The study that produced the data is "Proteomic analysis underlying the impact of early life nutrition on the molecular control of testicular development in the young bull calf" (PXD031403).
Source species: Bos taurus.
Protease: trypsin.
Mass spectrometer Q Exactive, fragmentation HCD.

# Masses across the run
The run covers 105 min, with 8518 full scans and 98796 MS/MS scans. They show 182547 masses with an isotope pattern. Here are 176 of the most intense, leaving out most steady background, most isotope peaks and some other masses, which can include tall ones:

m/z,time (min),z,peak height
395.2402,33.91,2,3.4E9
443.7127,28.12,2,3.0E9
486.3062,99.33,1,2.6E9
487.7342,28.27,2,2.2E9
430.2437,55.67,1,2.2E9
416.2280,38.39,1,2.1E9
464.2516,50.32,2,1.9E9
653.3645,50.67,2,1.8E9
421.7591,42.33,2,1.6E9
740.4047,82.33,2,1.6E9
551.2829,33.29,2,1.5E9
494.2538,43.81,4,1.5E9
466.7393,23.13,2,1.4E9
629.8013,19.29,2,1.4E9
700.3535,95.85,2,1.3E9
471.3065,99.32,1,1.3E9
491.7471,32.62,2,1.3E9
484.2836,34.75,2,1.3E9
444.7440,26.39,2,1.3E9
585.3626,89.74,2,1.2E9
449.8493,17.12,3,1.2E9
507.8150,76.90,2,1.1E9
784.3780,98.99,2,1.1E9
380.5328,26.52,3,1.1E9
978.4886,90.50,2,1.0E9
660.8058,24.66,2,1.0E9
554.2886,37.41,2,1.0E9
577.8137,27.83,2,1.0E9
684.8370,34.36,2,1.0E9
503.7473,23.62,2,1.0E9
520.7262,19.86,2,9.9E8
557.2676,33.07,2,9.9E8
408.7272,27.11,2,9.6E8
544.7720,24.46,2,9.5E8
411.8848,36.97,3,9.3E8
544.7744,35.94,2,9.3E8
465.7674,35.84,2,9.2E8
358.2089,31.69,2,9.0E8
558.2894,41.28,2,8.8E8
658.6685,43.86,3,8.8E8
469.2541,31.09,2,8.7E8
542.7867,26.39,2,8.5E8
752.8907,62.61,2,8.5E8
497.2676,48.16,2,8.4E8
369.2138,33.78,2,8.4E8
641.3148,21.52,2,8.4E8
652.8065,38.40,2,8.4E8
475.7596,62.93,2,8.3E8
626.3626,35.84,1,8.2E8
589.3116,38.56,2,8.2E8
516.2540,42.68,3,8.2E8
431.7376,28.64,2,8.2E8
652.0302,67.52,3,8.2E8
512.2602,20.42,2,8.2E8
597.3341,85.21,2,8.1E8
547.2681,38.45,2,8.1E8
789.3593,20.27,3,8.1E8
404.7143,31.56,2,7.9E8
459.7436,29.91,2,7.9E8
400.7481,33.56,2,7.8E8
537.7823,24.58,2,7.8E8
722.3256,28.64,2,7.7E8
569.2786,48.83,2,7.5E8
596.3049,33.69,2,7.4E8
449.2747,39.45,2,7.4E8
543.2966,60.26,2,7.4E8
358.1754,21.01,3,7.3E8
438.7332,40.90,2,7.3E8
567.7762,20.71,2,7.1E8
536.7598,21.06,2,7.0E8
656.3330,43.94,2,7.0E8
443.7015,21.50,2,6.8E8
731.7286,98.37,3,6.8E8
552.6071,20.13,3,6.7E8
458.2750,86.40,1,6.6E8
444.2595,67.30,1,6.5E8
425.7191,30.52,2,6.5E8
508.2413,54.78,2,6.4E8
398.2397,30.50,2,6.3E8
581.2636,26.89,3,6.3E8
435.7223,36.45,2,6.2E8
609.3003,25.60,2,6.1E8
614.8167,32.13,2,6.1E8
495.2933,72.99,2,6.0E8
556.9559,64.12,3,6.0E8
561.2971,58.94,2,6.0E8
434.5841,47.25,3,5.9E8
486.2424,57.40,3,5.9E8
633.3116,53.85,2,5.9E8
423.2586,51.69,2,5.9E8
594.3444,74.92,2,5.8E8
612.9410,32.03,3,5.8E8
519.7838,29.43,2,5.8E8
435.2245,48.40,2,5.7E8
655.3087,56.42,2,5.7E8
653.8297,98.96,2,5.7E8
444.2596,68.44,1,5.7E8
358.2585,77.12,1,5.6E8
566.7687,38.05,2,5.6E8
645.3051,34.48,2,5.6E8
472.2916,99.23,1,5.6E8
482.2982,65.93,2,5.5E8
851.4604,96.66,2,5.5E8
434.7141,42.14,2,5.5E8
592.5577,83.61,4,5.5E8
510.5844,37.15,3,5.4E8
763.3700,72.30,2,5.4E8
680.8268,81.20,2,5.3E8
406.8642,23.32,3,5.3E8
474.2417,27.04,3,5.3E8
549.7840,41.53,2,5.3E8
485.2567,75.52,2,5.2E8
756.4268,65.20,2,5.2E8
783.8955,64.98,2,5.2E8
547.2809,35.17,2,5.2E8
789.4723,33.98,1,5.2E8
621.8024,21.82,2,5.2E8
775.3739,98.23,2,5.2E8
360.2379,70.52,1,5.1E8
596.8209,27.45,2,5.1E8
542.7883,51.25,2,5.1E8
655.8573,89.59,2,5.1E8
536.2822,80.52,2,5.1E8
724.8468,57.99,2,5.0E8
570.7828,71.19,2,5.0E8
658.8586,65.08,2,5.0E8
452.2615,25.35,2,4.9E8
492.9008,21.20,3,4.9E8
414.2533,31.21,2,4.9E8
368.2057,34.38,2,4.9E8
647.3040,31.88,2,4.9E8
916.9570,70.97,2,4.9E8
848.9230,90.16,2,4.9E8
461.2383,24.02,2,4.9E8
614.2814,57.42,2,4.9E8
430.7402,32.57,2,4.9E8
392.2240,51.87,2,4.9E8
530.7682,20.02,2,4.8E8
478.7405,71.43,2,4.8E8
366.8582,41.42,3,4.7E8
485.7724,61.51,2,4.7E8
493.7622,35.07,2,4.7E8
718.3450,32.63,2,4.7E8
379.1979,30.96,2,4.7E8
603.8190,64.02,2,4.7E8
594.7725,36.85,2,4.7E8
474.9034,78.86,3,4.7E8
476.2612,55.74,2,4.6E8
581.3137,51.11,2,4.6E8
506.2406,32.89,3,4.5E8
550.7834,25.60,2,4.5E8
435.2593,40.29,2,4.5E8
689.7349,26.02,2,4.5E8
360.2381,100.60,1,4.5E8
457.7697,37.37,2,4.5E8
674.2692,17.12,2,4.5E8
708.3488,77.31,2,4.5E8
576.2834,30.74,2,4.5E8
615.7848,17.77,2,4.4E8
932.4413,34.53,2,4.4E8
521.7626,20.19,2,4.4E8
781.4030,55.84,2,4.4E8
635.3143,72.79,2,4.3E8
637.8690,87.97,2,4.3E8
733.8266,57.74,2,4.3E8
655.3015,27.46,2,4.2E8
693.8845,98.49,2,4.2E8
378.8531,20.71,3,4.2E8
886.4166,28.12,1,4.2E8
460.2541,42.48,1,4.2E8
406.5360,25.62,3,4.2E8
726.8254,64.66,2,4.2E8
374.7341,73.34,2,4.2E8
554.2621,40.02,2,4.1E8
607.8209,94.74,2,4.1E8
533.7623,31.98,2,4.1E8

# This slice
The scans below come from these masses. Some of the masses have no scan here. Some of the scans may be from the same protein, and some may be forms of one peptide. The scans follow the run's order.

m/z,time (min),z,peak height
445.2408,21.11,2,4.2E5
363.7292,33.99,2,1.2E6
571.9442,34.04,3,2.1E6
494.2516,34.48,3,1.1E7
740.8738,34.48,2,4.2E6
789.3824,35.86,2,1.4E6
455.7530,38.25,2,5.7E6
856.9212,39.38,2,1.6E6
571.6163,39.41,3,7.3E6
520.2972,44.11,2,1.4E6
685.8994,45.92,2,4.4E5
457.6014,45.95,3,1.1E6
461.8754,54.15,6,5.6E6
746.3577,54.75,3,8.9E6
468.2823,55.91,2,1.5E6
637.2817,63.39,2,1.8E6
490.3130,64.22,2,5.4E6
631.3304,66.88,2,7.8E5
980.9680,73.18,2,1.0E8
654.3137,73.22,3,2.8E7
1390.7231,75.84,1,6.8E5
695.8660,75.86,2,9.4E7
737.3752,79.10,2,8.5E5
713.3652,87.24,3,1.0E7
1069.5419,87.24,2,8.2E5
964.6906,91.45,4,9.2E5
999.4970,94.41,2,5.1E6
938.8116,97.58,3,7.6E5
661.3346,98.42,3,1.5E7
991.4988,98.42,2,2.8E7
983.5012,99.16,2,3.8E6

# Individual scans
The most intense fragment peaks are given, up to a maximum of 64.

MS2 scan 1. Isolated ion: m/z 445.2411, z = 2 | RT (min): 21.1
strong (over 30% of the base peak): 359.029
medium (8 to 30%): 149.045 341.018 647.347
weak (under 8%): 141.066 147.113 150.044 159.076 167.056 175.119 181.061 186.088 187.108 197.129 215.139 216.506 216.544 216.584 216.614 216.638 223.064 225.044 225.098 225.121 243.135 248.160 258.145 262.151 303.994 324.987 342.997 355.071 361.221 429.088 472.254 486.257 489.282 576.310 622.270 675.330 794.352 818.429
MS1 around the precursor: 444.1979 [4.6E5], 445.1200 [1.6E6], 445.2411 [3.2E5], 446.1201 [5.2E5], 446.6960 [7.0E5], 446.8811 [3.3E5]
Putative peptide: ELASQVSR
How sure: 99%
Close rivals: n/a
From: Nucleolar RNA helicase 2 (DDX21, A4FV23)
Labelled peaks:
ion	m/z
y1	175.12
y2	262.15
y3	361.22
y4	489.28
y5	576.31
y6	647.35
b2	243.14
y4-NH3	472.25
b2-H2O	225.12
a2	215.14

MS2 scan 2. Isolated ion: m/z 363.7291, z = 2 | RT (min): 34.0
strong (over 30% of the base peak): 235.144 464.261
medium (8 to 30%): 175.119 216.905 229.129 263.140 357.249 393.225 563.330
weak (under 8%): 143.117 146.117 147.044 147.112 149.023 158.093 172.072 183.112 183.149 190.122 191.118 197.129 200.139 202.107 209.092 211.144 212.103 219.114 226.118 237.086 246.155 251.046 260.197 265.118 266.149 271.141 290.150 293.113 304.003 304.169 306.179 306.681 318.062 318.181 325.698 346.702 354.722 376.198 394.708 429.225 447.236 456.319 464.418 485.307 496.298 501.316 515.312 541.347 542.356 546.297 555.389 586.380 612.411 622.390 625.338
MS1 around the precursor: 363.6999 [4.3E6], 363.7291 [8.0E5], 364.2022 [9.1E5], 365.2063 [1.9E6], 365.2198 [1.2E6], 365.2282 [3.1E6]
Putative peptide: NGVVPLK
How sure: 90%
Close rivals: n/a
From: N-acylneuraminate-9-phosphatase (NANP, A7YWM8)
Labelled peaks:
ion	m/z
y1	147.11
y2	260.20
y3	357.25
y4	456.32
y5	555.39
y6	612.41
b2	172.07
b3	271.14
p-H2O²⁺	354.72

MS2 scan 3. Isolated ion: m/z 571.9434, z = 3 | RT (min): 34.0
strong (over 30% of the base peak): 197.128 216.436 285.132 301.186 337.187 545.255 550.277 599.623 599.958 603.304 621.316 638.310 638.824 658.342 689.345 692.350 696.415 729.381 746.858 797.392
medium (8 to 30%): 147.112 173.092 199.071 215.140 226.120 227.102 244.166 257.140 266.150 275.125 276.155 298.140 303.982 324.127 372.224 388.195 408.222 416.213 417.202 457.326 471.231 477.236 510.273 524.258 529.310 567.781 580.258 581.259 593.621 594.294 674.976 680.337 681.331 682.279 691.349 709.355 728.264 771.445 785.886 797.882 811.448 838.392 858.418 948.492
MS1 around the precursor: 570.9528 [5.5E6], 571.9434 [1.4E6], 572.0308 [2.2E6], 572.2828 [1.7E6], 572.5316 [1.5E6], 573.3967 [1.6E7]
Putative peptide: ETKPEAAEEALEN(deam)GPK
How sure: 99%
Close rivals: n/a
From: Golgi resident protein GCP60 (ACBD3, F1MRE5)
Labelled peaks:
ion	m/z
y1	147.11
y2	244.17
y3	301.19
y4	416.21
y5	545.26
y6	658.34
y7	729.38
y8	858.42
b6-H2O	638.31
b7-H2O	709.36
b8-H2O	838.39

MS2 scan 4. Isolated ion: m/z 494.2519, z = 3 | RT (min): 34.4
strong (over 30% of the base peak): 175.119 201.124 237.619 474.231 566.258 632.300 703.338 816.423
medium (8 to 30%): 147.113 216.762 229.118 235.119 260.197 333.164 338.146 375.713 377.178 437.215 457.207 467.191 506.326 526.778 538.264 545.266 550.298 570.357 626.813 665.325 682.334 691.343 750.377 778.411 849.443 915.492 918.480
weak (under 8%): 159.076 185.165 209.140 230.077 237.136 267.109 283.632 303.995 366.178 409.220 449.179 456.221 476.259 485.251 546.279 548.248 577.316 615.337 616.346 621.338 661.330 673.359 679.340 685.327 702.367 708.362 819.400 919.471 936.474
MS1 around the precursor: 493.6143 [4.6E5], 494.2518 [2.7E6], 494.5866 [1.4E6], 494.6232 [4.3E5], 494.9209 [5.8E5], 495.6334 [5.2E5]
Putative peptide: VEAEHVLASAPSDR
How sure: 99%
Close rivals: n/a
From: Pyrroline-5-carboxylate reductase 3 (PYCR3, Q58D08)
Labelled peaks:
ion	m/z
y1	175.12
y3	377.18
y4	474.23
y4²⁺	237.62
y5	545.27
y6	632.30
y7	703.34
y8	816.42
y9	915.49
y10²⁺	526.78
y12²⁺	626.81
y13²⁺	691.34
b2	229.12
b5	566.26
b5²⁺	283.63
b6	665.33
b6²⁺	333.16
b7	778.41
b8	849.44
b9	936.47
y4-H2O	456.22
y4-NH3	457.21
y7-H2O	685.33
y13-H2O²⁺	682.33
b5-H2O	548.25
a2	201.12
a5	538.26
internal AS	159.08
internal HV-CO	209.14
internal HV	237.14
internal EH	267.11
internal AEH	338.15
internal EHV	366.18
internal AEHV	437.22
internal EAEH	467.19

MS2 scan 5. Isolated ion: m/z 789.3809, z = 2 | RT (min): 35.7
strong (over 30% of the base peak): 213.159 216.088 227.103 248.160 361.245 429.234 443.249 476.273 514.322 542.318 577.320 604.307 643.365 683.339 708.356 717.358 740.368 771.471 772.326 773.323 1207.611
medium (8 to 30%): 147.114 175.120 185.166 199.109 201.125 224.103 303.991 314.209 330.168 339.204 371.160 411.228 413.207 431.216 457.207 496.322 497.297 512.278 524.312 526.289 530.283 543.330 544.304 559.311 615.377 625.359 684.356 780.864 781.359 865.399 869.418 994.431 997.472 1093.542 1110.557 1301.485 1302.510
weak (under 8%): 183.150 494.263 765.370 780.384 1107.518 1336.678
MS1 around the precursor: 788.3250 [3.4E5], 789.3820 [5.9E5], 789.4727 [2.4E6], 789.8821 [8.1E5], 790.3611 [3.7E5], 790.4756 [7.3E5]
Putative peptide: GSPEPLQEGPGPEGAR
How sure: 99%
Close rivals: n/a
From: Coronin-7 (CORO7, Q0V8F1)
Labelled peaks:
ion	m/z
y1	175.12
y7	683.34
y8	740.37
y9	869.42
y10	997.47
y11	1110.56
y12	1207.61
y12²⁺	604.31
y14²⁺	717.36
b4	371.16
y11-NH3	1093.54
y14-H2O²⁺	708.36
b3-H2O	224.10
p-H2O²⁺	780.38
p-NH3²⁺	780.86
internal PLQ	339.20
p-NH3²⁺ 13C	781.36

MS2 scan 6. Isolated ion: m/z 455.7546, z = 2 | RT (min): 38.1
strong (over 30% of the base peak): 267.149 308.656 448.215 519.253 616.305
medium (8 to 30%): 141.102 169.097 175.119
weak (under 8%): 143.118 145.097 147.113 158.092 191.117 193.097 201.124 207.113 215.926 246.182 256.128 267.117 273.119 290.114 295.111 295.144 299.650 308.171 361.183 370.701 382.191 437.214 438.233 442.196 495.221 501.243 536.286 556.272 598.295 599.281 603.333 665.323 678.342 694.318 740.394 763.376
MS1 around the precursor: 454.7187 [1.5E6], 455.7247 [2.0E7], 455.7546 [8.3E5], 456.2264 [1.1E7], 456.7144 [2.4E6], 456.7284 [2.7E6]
Putative peptide: HDLEVAVK
How sure: 15%
Close rivals: HDIIGEVK (confidence 10%); none of these (confidence 75%)
More than one sequence is compatible with the scan.
From: non-specific serine/threonine protein kinase (ULK1, A0AAA9SBK8), if the peptide is right
Labelled peaks, assuming the first:
ion	m/z
y1	147.11
y2	246.18
b4	495.22
b6	665.32
Likely co-fragmented peptide: FFPASADR (2+), giving y1 175.12, b2 295.14, y3 361.18, y4 448.22, y5 519.25, y6 616.31, y7 763.38

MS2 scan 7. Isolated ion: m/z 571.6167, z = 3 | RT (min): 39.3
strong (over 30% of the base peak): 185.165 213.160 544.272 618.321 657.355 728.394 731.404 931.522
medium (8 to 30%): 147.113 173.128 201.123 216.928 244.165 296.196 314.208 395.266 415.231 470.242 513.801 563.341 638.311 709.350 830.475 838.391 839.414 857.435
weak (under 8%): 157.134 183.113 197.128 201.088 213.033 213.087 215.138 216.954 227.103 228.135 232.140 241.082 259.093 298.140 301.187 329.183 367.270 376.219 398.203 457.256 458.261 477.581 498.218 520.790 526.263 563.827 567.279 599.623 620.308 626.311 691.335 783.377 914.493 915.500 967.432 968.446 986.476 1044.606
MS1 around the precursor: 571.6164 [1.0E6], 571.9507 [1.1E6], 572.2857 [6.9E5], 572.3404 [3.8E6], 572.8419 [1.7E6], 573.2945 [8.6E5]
Relative to scan 3, the neutral mass is about 0.98 Da lighter. The peaks in common include scan 3's y1, y2 and y3. Moved by the same mass: scan 3's y4 to 415.23, y5 to 544.27, y6 to 657.36, y7 to 728.39, y8 to 857.44.
Putative peptide: ETKPEAAEEALENGPK
How sure: 99%
Close rivals: n/a
From: Golgi resident protein GCP60 (ACBD3, F1MRE5)
Labelled peaks:
ion	m/z
y1	147.11
y2	244.17
y3	301.19
y4	415.23
y5	544.27
y6	657.36
y6²⁺	329.18
y7	728.39
y8	857.44
y9	986.48
y4-NH3	398.20
y5-H2O	526.26
b2-H2O	213.09
b5-H2O	567.28
b6-H2O	638.31
b7-H2O	709.35
b8-H2O	838.39
b9-H2O	967.43
internal PEA	298.14
internal PEAAE	498.22
Likely co-fragmented peptide: VLTVINQTQK (2+), giving b2 213.16, b3 314.21, y3 376.22, y5 618.32, y6 731.40, y7 830.48, y8 931.52, y9 1044.61

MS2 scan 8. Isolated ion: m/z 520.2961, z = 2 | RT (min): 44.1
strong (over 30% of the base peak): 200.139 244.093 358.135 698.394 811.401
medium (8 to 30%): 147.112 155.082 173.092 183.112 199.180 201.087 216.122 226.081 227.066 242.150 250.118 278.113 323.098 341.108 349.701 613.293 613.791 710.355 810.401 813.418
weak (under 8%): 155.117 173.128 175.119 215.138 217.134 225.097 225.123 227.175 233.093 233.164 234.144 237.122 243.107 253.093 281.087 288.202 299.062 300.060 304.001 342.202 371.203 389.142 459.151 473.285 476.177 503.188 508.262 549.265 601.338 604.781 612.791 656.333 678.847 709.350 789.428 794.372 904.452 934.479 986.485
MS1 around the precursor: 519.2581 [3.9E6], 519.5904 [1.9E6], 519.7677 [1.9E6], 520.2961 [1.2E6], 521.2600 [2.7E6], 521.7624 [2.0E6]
Putative peptide: LLDPQGQLR
How sure: 90%
Close rivals: n/a
From: Haloacid dehalogenase-like hydrolase domain-containing 5 (HDHD5, F1N6K5)
Labelled peaks:
ion	m/z
y1	175.12
y2	288.20
y4	473.29
y5	601.34
y6	698.39
y6²⁺	349.70
y7	813.42
b2	227.18
b3	342.20
a2	199.18

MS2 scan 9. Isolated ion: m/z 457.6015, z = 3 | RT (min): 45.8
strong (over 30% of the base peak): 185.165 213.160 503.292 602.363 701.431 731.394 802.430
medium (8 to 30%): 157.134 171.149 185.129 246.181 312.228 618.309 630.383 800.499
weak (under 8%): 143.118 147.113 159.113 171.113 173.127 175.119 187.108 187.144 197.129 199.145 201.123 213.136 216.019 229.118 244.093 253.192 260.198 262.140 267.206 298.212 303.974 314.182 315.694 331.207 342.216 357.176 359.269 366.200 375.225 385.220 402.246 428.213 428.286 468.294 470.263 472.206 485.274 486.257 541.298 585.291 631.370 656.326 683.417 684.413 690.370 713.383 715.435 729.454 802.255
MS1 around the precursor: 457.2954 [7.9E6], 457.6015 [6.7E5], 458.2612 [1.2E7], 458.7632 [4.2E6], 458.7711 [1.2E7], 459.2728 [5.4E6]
Putative peptide: AISTPIITAQLDK
How sure: 98%
Close rivals: n/a
From: DNA-directed RNA polymerase III subunit RPC1 (POLR3A, A4IF62)
Labelled peaks:
ion	m/z
y1	147.11
y2	262.14
y3	375.23
b2	185.13
b5	470.26
y4-H2O	485.27
y4-NH3	486.26
a2	157.13

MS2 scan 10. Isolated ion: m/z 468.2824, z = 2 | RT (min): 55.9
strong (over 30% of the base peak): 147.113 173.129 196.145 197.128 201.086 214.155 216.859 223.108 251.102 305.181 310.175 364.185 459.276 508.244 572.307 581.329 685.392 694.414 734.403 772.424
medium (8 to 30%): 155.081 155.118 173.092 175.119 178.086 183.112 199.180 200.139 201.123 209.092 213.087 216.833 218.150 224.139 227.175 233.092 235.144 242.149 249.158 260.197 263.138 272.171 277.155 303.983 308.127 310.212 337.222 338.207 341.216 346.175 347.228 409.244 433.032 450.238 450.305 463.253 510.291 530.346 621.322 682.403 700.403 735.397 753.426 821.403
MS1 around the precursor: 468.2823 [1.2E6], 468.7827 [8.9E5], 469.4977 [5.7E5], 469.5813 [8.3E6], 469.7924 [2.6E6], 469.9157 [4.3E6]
Putative peptide: QLLLYSAK
How sure: 99%
Close rivals: n/a
From: Coronin-7 (CORO7, Q0V8F1)
Labelled peaks:
ion	m/z
y1	147.11
y2	218.15
y3	305.18
y5	581.33
y6	694.41
b2	242.15
y2-H2O	200.14
y2-NH3	201.12
y4-H2O	450.24
b2-H2O	224.14
b3-H2O	337.22
b3-NH3	338.21
b4-H2O	450.31
b6-H2O	700.40
b7-NH3	772.42
a2	214.16
p-H2O²⁺	459.28
internal LYS-H2O	346.18
internal LYS	364.19

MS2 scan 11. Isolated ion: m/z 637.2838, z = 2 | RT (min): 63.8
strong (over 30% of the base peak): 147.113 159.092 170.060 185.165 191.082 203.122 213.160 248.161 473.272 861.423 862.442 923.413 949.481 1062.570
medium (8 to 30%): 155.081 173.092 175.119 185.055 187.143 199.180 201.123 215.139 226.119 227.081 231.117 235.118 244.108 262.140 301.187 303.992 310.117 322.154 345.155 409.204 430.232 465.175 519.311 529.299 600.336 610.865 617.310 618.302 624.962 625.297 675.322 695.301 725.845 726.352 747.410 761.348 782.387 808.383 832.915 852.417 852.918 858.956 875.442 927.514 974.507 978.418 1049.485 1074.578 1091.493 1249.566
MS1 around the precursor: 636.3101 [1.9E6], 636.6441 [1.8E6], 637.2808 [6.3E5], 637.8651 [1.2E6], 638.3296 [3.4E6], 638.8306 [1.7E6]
Putative peptide: YWDIMNSSEK at M+1
How sure: 65%
Close rivals: none of these (confidence 35%)
From: Nucleolar GTP-binding protein 1 (GTPBP4, A0AAA9T915), if the peptide is right
Labelled peaks:
ion	m/z
y1	147.11
y6	695.30
y7	808.38
y8	923.41
b3	465.18
a2	322.15
W immonium	159.09

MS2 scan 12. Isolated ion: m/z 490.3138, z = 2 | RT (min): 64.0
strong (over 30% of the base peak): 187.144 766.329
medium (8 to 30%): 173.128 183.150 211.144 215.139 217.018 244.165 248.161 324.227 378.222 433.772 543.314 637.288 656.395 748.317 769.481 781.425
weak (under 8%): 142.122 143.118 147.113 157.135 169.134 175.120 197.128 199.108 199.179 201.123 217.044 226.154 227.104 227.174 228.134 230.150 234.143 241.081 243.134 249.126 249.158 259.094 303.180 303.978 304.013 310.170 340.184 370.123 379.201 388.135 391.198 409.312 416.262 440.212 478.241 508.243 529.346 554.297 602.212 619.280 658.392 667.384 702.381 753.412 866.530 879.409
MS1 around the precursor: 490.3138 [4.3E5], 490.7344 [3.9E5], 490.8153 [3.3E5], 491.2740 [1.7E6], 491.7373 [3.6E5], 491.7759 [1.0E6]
Putative peptide: IPLIPTTPK
How sure: 99%
Close rivals: n/a
From: Monoacylglycerol lipase ABHD6 (ABHD6, Q1LZ86)
Labelled peaks:
ion	m/z
y1	147.11
y2	244.17
y5	543.31
y6	656.40
y7	769.48
y8	866.53
y8²⁺	433.77
b2	211.14
b3	324.23
y2-H2O	226.15
a2	183.15

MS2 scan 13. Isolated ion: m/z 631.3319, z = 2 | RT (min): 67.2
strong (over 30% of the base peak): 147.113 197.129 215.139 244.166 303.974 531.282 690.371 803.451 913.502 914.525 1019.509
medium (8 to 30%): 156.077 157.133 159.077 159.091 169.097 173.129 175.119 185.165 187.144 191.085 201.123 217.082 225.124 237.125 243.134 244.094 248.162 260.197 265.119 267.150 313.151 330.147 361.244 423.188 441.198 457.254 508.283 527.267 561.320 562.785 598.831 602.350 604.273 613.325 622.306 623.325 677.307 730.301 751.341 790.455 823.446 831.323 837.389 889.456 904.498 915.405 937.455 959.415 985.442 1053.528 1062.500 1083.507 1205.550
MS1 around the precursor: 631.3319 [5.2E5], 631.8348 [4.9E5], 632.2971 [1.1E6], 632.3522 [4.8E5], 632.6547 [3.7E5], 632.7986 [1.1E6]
Putative peptide: ELDTIEAELTK
How sure: 99%
Close rivals: n/a
From: HAUS augmin-like complex subunit 1 (HAUS1, Q2TBK4)
Labelled peaks:
ion	m/z
y1	147.11
y2	248.16
y3	361.24
y5	561.32
y6	690.37
y7	803.45
y8	904.50
b2	243.13
b2-H2O	225.12
b4-H2O	441.20
a2	215.14

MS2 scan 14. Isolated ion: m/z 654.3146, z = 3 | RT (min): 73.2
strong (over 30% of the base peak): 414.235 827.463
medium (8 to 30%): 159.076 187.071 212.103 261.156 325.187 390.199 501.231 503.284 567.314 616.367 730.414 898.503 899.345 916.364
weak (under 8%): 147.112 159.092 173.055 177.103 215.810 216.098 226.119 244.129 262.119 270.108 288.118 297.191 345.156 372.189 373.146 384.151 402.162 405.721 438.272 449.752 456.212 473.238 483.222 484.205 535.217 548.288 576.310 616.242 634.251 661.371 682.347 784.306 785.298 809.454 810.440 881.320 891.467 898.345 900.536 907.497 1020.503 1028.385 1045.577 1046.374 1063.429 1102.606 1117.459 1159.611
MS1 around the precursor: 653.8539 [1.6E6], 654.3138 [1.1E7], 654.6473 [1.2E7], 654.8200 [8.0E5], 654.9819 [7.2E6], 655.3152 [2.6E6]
Putative peptide: DATNVGDEGGFAPNILENK
How sure: 99%
Close rivals: n/a
From: Alpha-enolase (ENO1, Q9XSJ4)
Labelled peaks:
ion	m/z
y1	147.11
y2	261.16
y3	390.20
y4	503.28
y5	616.37
y6	730.41
y7	827.46
y7²⁺	414.24
y8	898.50
y8²⁺	449.75
y9	1045.58
y11	1159.61
b2	187.07
b3	288.12
b4	402.16
b5	501.23
b10	916.36
b11	1063.43
y2-NH3	244.13
y3-H2O	372.19
y7-H2O	809.45
y7-NH3	810.44
y7-NH3²⁺	405.72
b3-H2O	270.11
b4-H2O	384.15
b5-H2O	483.22
b5-NH3	484.21
b8-H2O	784.31
b8-NH3	785.30
b10-NH3	899.35
a2	159.08
a5	473.24
internal GD	173.06
internal PN	212.10
internal TN	216.10
internal GGF	262.12
internal PNI	325.19
internal PNIL	438.27
internal PNILE	567.31

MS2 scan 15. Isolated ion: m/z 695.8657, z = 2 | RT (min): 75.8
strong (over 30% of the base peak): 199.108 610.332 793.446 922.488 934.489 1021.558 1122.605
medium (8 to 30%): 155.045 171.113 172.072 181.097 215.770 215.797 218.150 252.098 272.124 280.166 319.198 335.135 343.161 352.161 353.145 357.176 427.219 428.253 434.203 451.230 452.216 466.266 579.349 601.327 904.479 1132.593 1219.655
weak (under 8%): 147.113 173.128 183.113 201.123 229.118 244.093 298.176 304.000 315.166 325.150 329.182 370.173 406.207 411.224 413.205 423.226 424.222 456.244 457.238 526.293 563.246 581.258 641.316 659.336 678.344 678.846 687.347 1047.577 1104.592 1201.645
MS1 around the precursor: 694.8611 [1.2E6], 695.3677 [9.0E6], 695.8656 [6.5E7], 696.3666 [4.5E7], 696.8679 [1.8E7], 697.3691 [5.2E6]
Putative peptide: GNPTVEVDLFTAK
How sure: 99%
Close rivals: n/a
From: Alpha-enolase (ENO1, Q9XSJ4)
Labelled peaks:
ion	m/z
y1	147.11
y2	218.15
y3	319.20
y4	466.27
y5	579.35
y7	793.45
y8	922.49
y9	1021.56
y10	1122.61
y11	1219.66
y11²⁺	610.33
b2	172.07
b4	370.17
y2-NH3	201.12
y8-H2O	904.48
y10-H2O	1104.59
y11-H2O	1201.65
y11-H2O²⁺	601.33
b2-NH3	155.05
b3-NH3	252.10
b4-H2O	352.16
b4-NH3	353.15
b5-H2O	451.23
b5-NH3	452.22
b6-NH3	581.26
p-NH3²⁺	687.35
internal PT-CO	171.11
internal PT-H2O	181.10
internal PT	199.11
internal VE	229.12
internal PTV-H2O	280.17
internal PTV	298.18
internal PTVE	427.22
internal PTVEVD	641.32

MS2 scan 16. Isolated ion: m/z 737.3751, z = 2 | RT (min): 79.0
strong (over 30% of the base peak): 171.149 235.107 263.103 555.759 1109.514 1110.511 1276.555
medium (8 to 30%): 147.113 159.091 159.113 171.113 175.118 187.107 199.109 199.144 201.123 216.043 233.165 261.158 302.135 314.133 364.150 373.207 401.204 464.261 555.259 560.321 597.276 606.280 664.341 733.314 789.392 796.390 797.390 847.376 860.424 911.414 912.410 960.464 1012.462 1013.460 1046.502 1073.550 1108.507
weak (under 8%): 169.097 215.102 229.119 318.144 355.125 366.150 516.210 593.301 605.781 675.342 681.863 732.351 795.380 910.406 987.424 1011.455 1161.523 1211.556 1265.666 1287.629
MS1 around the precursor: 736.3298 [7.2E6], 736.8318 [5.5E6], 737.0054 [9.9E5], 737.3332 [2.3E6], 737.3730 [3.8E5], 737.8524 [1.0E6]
Putative peptide: SVDVILDDDLVDR
How sure: 99%
Close rivals: n/a
From: DNA replication licensing factor MCM3 (MCM3, A4FUD9)
Labelled peaks:
ion	m/z
y1	175.12
y6	732.35
y7	847.38
y8	960.46
y9	1073.55
y11	1287.63
b2	187.11
b3	302.14
b4	401.20
b2-H2O	169.10
a2	159.11
a4	373.21
Likely co-fragmented peptide: DFTPTDMAEFAAR (2+), giving b2 263.10, b3 364.15, y4 464.26, y5 593.30, y6 664.34, y7 795.38, y8 910.41, y9 1011.46, y10 1108.51

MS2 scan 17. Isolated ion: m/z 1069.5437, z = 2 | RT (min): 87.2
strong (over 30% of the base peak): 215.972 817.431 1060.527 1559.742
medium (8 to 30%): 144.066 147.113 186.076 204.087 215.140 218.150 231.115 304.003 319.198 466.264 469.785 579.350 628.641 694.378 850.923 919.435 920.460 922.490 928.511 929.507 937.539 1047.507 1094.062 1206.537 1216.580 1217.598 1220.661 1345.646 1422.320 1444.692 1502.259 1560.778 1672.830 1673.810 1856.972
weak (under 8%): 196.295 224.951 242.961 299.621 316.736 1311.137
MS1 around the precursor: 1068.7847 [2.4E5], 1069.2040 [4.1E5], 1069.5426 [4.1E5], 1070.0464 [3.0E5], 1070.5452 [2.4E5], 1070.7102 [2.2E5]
Against scan 15, the neutral mass is about 747.36 Da heavier. The peaks in common include scan 15's y1, y2, y3, y4, y5 and y8. Shifted by that mass: that scan's b2 to 919.44 (b8 here).
Putative peptide: EIFDSRGNPTVEVDLFTAK
How sure: 99%
Close rivals: n/a
From: Alpha-enolase (ENO1, Q9XSJ4)
Labelled peaks:
ion	m/z
y1	147.11
y2	218.15
y3	319.20
y4	466.26
y5	579.35
y6	694.38
y8	922.49
y15²⁺	817.43
b8	919.44
b11	1216.58
b12	1345.65
b13	1444.69
b14	1559.74
b15	1672.83
a2	215.14
p-H2O²⁺	1060.53

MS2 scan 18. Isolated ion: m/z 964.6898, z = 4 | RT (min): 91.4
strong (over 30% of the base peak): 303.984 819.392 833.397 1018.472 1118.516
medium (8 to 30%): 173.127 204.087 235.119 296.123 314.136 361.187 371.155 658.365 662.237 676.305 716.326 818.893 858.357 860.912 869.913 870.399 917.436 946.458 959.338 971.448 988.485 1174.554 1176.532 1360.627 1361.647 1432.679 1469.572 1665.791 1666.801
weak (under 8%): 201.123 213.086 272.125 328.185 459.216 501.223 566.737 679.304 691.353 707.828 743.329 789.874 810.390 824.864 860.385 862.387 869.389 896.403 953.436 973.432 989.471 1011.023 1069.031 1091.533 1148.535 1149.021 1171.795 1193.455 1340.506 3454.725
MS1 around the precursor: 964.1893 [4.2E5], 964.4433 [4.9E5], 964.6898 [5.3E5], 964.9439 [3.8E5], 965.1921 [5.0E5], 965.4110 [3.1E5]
Putative peptide: TVEFHEDLFPDTAGC(cam)VPASDPHAWWAGSDQQVQR at M+2
How sure: 90%
Close rivals: n/a
From: Coronin-7 (CORO7, Q0V8F1)
Labelled peaks:
ion	m/z
y5	658.37
y8	917.44
y9	988.49
y10	1174.55
y11	1360.63
y14	1665.79
y14²⁺	833.40
y18²⁺	1018.47
y18³⁺	679.30
y21²⁺	1176.53
b2	201.12
b6	743.33
b7	858.36
b8	971.45
b9	1118.52
b12²⁺	716.33
b15²⁺	860.39
y12-NH3²⁺	707.83
b4-H2O	459.22
b8-H2O	953.44
a2	173.13
internal PD	213.09
internal PH	235.12
internal PDT-H2O	296.12
internal PDT	314.14
internal PASD	371.16
internal WWAG	501.22
y14 13C	1666.80

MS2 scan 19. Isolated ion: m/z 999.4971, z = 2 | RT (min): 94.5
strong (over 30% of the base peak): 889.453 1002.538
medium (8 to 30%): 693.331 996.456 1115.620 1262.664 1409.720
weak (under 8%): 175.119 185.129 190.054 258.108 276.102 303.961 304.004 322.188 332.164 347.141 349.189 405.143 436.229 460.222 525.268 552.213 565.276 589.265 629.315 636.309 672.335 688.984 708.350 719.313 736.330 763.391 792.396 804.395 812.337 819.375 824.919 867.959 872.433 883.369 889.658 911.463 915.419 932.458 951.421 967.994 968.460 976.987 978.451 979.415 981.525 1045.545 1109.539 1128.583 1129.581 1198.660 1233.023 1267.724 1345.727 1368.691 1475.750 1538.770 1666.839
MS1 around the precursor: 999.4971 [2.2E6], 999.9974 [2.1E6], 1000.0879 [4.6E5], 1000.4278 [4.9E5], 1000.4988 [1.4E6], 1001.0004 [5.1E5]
Putative peptide: LAM(ox)QEFM(ox)ILPVGAENFR
How sure: 99%
Close rivals: n/a
From: Alpha-enolase (ENO1, Q9XSJ4)
Labelled peaks:
ion	m/z
y1	175.12
y2	322.19
y3	436.23
y4	565.28
y5	636.31
y6	693.33
y7	792.40
y8	889.45
y9	1002.54
y10	1115.62
y11	1262.66
y12	1409.72
y13	1538.77
y14	1666.84
b2	185.13
b3	332.16
b4	460.22
b5	589.27
b6	736.33
b7	883.37
b8	996.46
b9	1109.54
y8-NH3	872.43
y11-CH4SO	1198.66
y12-CH4SO	1345.73
y14-H2O²⁺	824.92
b5-CH4SO	525.27
b6-CH4SO	672.34
b6-NH3	719.31
b7-CH4SO	819.38
b8-CH4SO	932.46
b8-H2O	978.45
b9-CH4SO	1045.55
a8	968.46
internal QE	258.11
internal M(ox)Q	276.10
internal AM(ox)Q	347.14
internal M(ox)QE	405.14
internal M(ox)QEF	552.21

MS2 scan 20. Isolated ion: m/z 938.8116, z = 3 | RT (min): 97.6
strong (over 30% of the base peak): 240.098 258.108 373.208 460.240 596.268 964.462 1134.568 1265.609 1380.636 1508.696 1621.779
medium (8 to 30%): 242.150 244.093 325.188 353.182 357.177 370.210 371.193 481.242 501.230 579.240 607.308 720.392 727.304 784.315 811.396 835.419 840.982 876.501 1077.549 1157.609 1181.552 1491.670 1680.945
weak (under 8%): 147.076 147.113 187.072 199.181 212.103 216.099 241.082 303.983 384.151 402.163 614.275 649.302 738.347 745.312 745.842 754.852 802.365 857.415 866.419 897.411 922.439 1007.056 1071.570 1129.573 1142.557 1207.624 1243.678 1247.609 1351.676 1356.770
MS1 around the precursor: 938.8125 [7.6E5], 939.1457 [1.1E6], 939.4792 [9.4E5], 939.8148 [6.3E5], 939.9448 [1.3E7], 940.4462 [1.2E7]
Putative peptide: DATNVGDEGGFAPNILENK(cam)EALELLK
How sure: 35%
Close rivals: none of these (confidence 65%)
From: Alpha-enolase (ENO1, Q9XSJ4), if the peptide is right
Labelled peaks:
ion	m/z
y1	147.11
y10	1243.68
y11	1356.77
y14	1680.95
y14²⁺	840.98
y15²⁺	876.50
y18²⁺	1007.06
y19²⁺	1071.57
y21²⁺	1157.61
b2	187.07
b4	402.16
b5	501.23
b4-H2O	384.15
b8-H2O	784.32

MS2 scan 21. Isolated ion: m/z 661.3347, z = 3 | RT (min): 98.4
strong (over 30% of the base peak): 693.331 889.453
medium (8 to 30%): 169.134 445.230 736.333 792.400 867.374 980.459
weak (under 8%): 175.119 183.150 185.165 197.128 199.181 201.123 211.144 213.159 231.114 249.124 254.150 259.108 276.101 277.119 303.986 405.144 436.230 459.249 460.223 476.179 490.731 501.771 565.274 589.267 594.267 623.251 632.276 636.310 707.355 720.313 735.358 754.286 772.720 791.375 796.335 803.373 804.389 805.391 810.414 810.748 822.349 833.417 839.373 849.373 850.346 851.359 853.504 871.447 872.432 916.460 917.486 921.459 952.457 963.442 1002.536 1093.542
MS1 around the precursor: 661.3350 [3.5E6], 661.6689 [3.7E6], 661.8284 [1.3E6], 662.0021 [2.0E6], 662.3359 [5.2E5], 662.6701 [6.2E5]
Relative to scan 19, this peptide measures about 16.00 Da lighter. Shared peaks include that scan's y1, y3, y4, y5, y6, y7, y8 and y9. Moved by the same mass: that scan's b7 to 867.37, b8 to 980.46, b9 to 1093.54.
Putative peptide: LAM(ox)QEFMILPVGAENFR
How sure: 99%
Close rivals: n/a
From: Alpha-enolase (ENO1, Q9XSJ4)
Labelled peaks:
ion	m/z
y1	175.12
y3	436.23
y4	565.27
y5	636.31
y6	693.33
y7	792.40
y8	889.45
y8²⁺	445.23
y9	1002.54
y9²⁺	501.77
b4	460.22
b5	589.27
b6	736.33
b7	867.37
b8	980.46
b9	1093.54
y8-H2O	871.45
y8-NH3	872.43
b7-CH4SO	803.37
b7-NH3	850.35
b8-CH4SO	916.46
a7	839.37
a8	952.46
internal PV-CO	169.13
internal LP-CO	183.15
internal PV	197.13
internal LP	211.14
internal EF-CO	249.12
internal PVG	254.15
internal EF-H2O	259.11
internal M(ox)Q	276.10
internal EF	277.12
internal M(ox)QE	405.14
internal AM(ox)QE	476.18

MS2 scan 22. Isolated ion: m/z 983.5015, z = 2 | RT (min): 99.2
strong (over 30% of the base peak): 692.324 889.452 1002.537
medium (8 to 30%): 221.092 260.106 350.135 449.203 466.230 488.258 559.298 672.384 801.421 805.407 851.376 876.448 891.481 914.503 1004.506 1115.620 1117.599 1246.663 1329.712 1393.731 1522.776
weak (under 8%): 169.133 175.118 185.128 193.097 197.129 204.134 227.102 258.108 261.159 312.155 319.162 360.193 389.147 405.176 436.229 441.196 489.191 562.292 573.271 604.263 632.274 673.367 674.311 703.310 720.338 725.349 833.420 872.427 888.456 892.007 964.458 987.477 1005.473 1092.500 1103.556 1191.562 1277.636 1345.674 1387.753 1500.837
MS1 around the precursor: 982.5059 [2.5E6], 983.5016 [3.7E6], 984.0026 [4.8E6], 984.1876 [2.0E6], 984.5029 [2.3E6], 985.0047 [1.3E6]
Against scan 21, the neutral mass is about 15.99 Da lighter. Shared peaks include scan 21's y1, y3, y8 and y9. Moved by the same mass: scan 21's b5 to 573.27, b6 to 720.34, b7 to 851.38, b8 to 964.46.
Putative peptide: LAMQEFMILPVGAENFR
How sure: 99%
Close rivals: n/a
From: Alpha-enolase (ENO1, Q9XSJ4)
Labelled peaks:
ion	m/z
y1	175.12
y3	436.23
y8	889.45
y9	1002.54
y10	1115.62
y11	1246.66
y12	1393.73
y13	1522.78
b2	185.13
b5	573.27
b6	720.34
b7	851.38
b8	964.46
y8-NH3	872.43
b6-NH3	703.31
internal PV-CO	169.13
internal PV	197.13
internal QE	258.11
internal MQ	260.11
internal MQE	389.15
internal QEF	405.18

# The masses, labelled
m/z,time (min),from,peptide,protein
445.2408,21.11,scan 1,ELASQVSR,DDX21
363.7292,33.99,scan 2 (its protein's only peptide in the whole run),NGVVPLK,NANP (rests on one peptide)
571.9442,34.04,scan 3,ETKPEAAEEALEN(deam)GPK,ACBD3
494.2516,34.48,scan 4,VEAEHVLASAPSDR,PYCR3
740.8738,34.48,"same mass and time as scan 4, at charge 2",VEAEHVLASAPSDR,PYCR3
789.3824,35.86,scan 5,GSPEPLQEGPGPEGAR,CORO7
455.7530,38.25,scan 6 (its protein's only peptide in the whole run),HDLEVAVK (only a guess),"ULK1, if the peptide is right (rests on one peptide)"
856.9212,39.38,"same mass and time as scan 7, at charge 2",ETKPEAAEEALENGPK,ACBD3
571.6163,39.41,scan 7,ETKPEAAEEALENGPK,ACBD3
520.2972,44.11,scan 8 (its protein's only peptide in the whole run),LLDPQGQLR,HDHD5 (rests on one peptide)
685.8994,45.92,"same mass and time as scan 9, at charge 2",AISTPIITAQLDK,POLR3A
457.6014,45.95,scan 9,AISTPIITAQLDK,POLR3A
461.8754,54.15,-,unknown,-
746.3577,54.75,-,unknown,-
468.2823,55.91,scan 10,QLLLYSAK,CORO7
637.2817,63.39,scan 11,YWDIMNSSEK at M+1 (uncertain),"GTPBP4, if the peptide is right"
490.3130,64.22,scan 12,IPLIPTTPK,ABHD6
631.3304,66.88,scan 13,ELDTIEAELTK,HAUS1
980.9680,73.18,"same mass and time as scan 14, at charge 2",DATNVGDEGGFAPNILENK,ENO1
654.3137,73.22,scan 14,DATNVGDEGGFAPNILENK,ENO1
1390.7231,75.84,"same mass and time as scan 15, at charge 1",GNPTVEVDLFTAK,ENO1
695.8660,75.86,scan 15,GNPTVEVDLFTAK,ENO1
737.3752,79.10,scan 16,SVDVILDDDLVDR,MCM3
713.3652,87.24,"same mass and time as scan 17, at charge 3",EIFDSRGNPTVEVDLFTAK,ENO1
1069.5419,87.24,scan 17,EIFDSRGNPTVEVDLFTAK,ENO1
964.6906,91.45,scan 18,TVEFHEDLFPDTAGC(cam)VPASDPHAWWAGSDQQVQR at M+2,CORO7
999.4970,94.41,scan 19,LAM(ox)QEFM(ox)ILPVGAENFR,ENO1
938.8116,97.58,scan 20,DATNVGDEGGFAPNILENK(cam)EALELLK (only a guess),"ENO1, if the peptide is right"
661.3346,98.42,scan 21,LAM(ox)QEFMILPVGAENFR,ENO1
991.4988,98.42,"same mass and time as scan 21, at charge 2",LAM(ox)QEFMILPVGAENFR,ENO1
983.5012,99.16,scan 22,LAMQEFMILPVGAENFR,ENO1

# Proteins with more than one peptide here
- Scans 5, 10 and 18: 3 peptides of Coronin-7 (CORO7, Q0V8F1). These scans cover residues 349-382, 659-674 and 699-706 of its 915 residues.
- Scans 14, 15, 17, 19, 21 and 22: 4 peptides of Alpha-enolase (ENO1, Q9XSJ4). These scans cover residues 10-28, 163-179 and 203-221 of its 434 residues. Scan 20 may belong here too.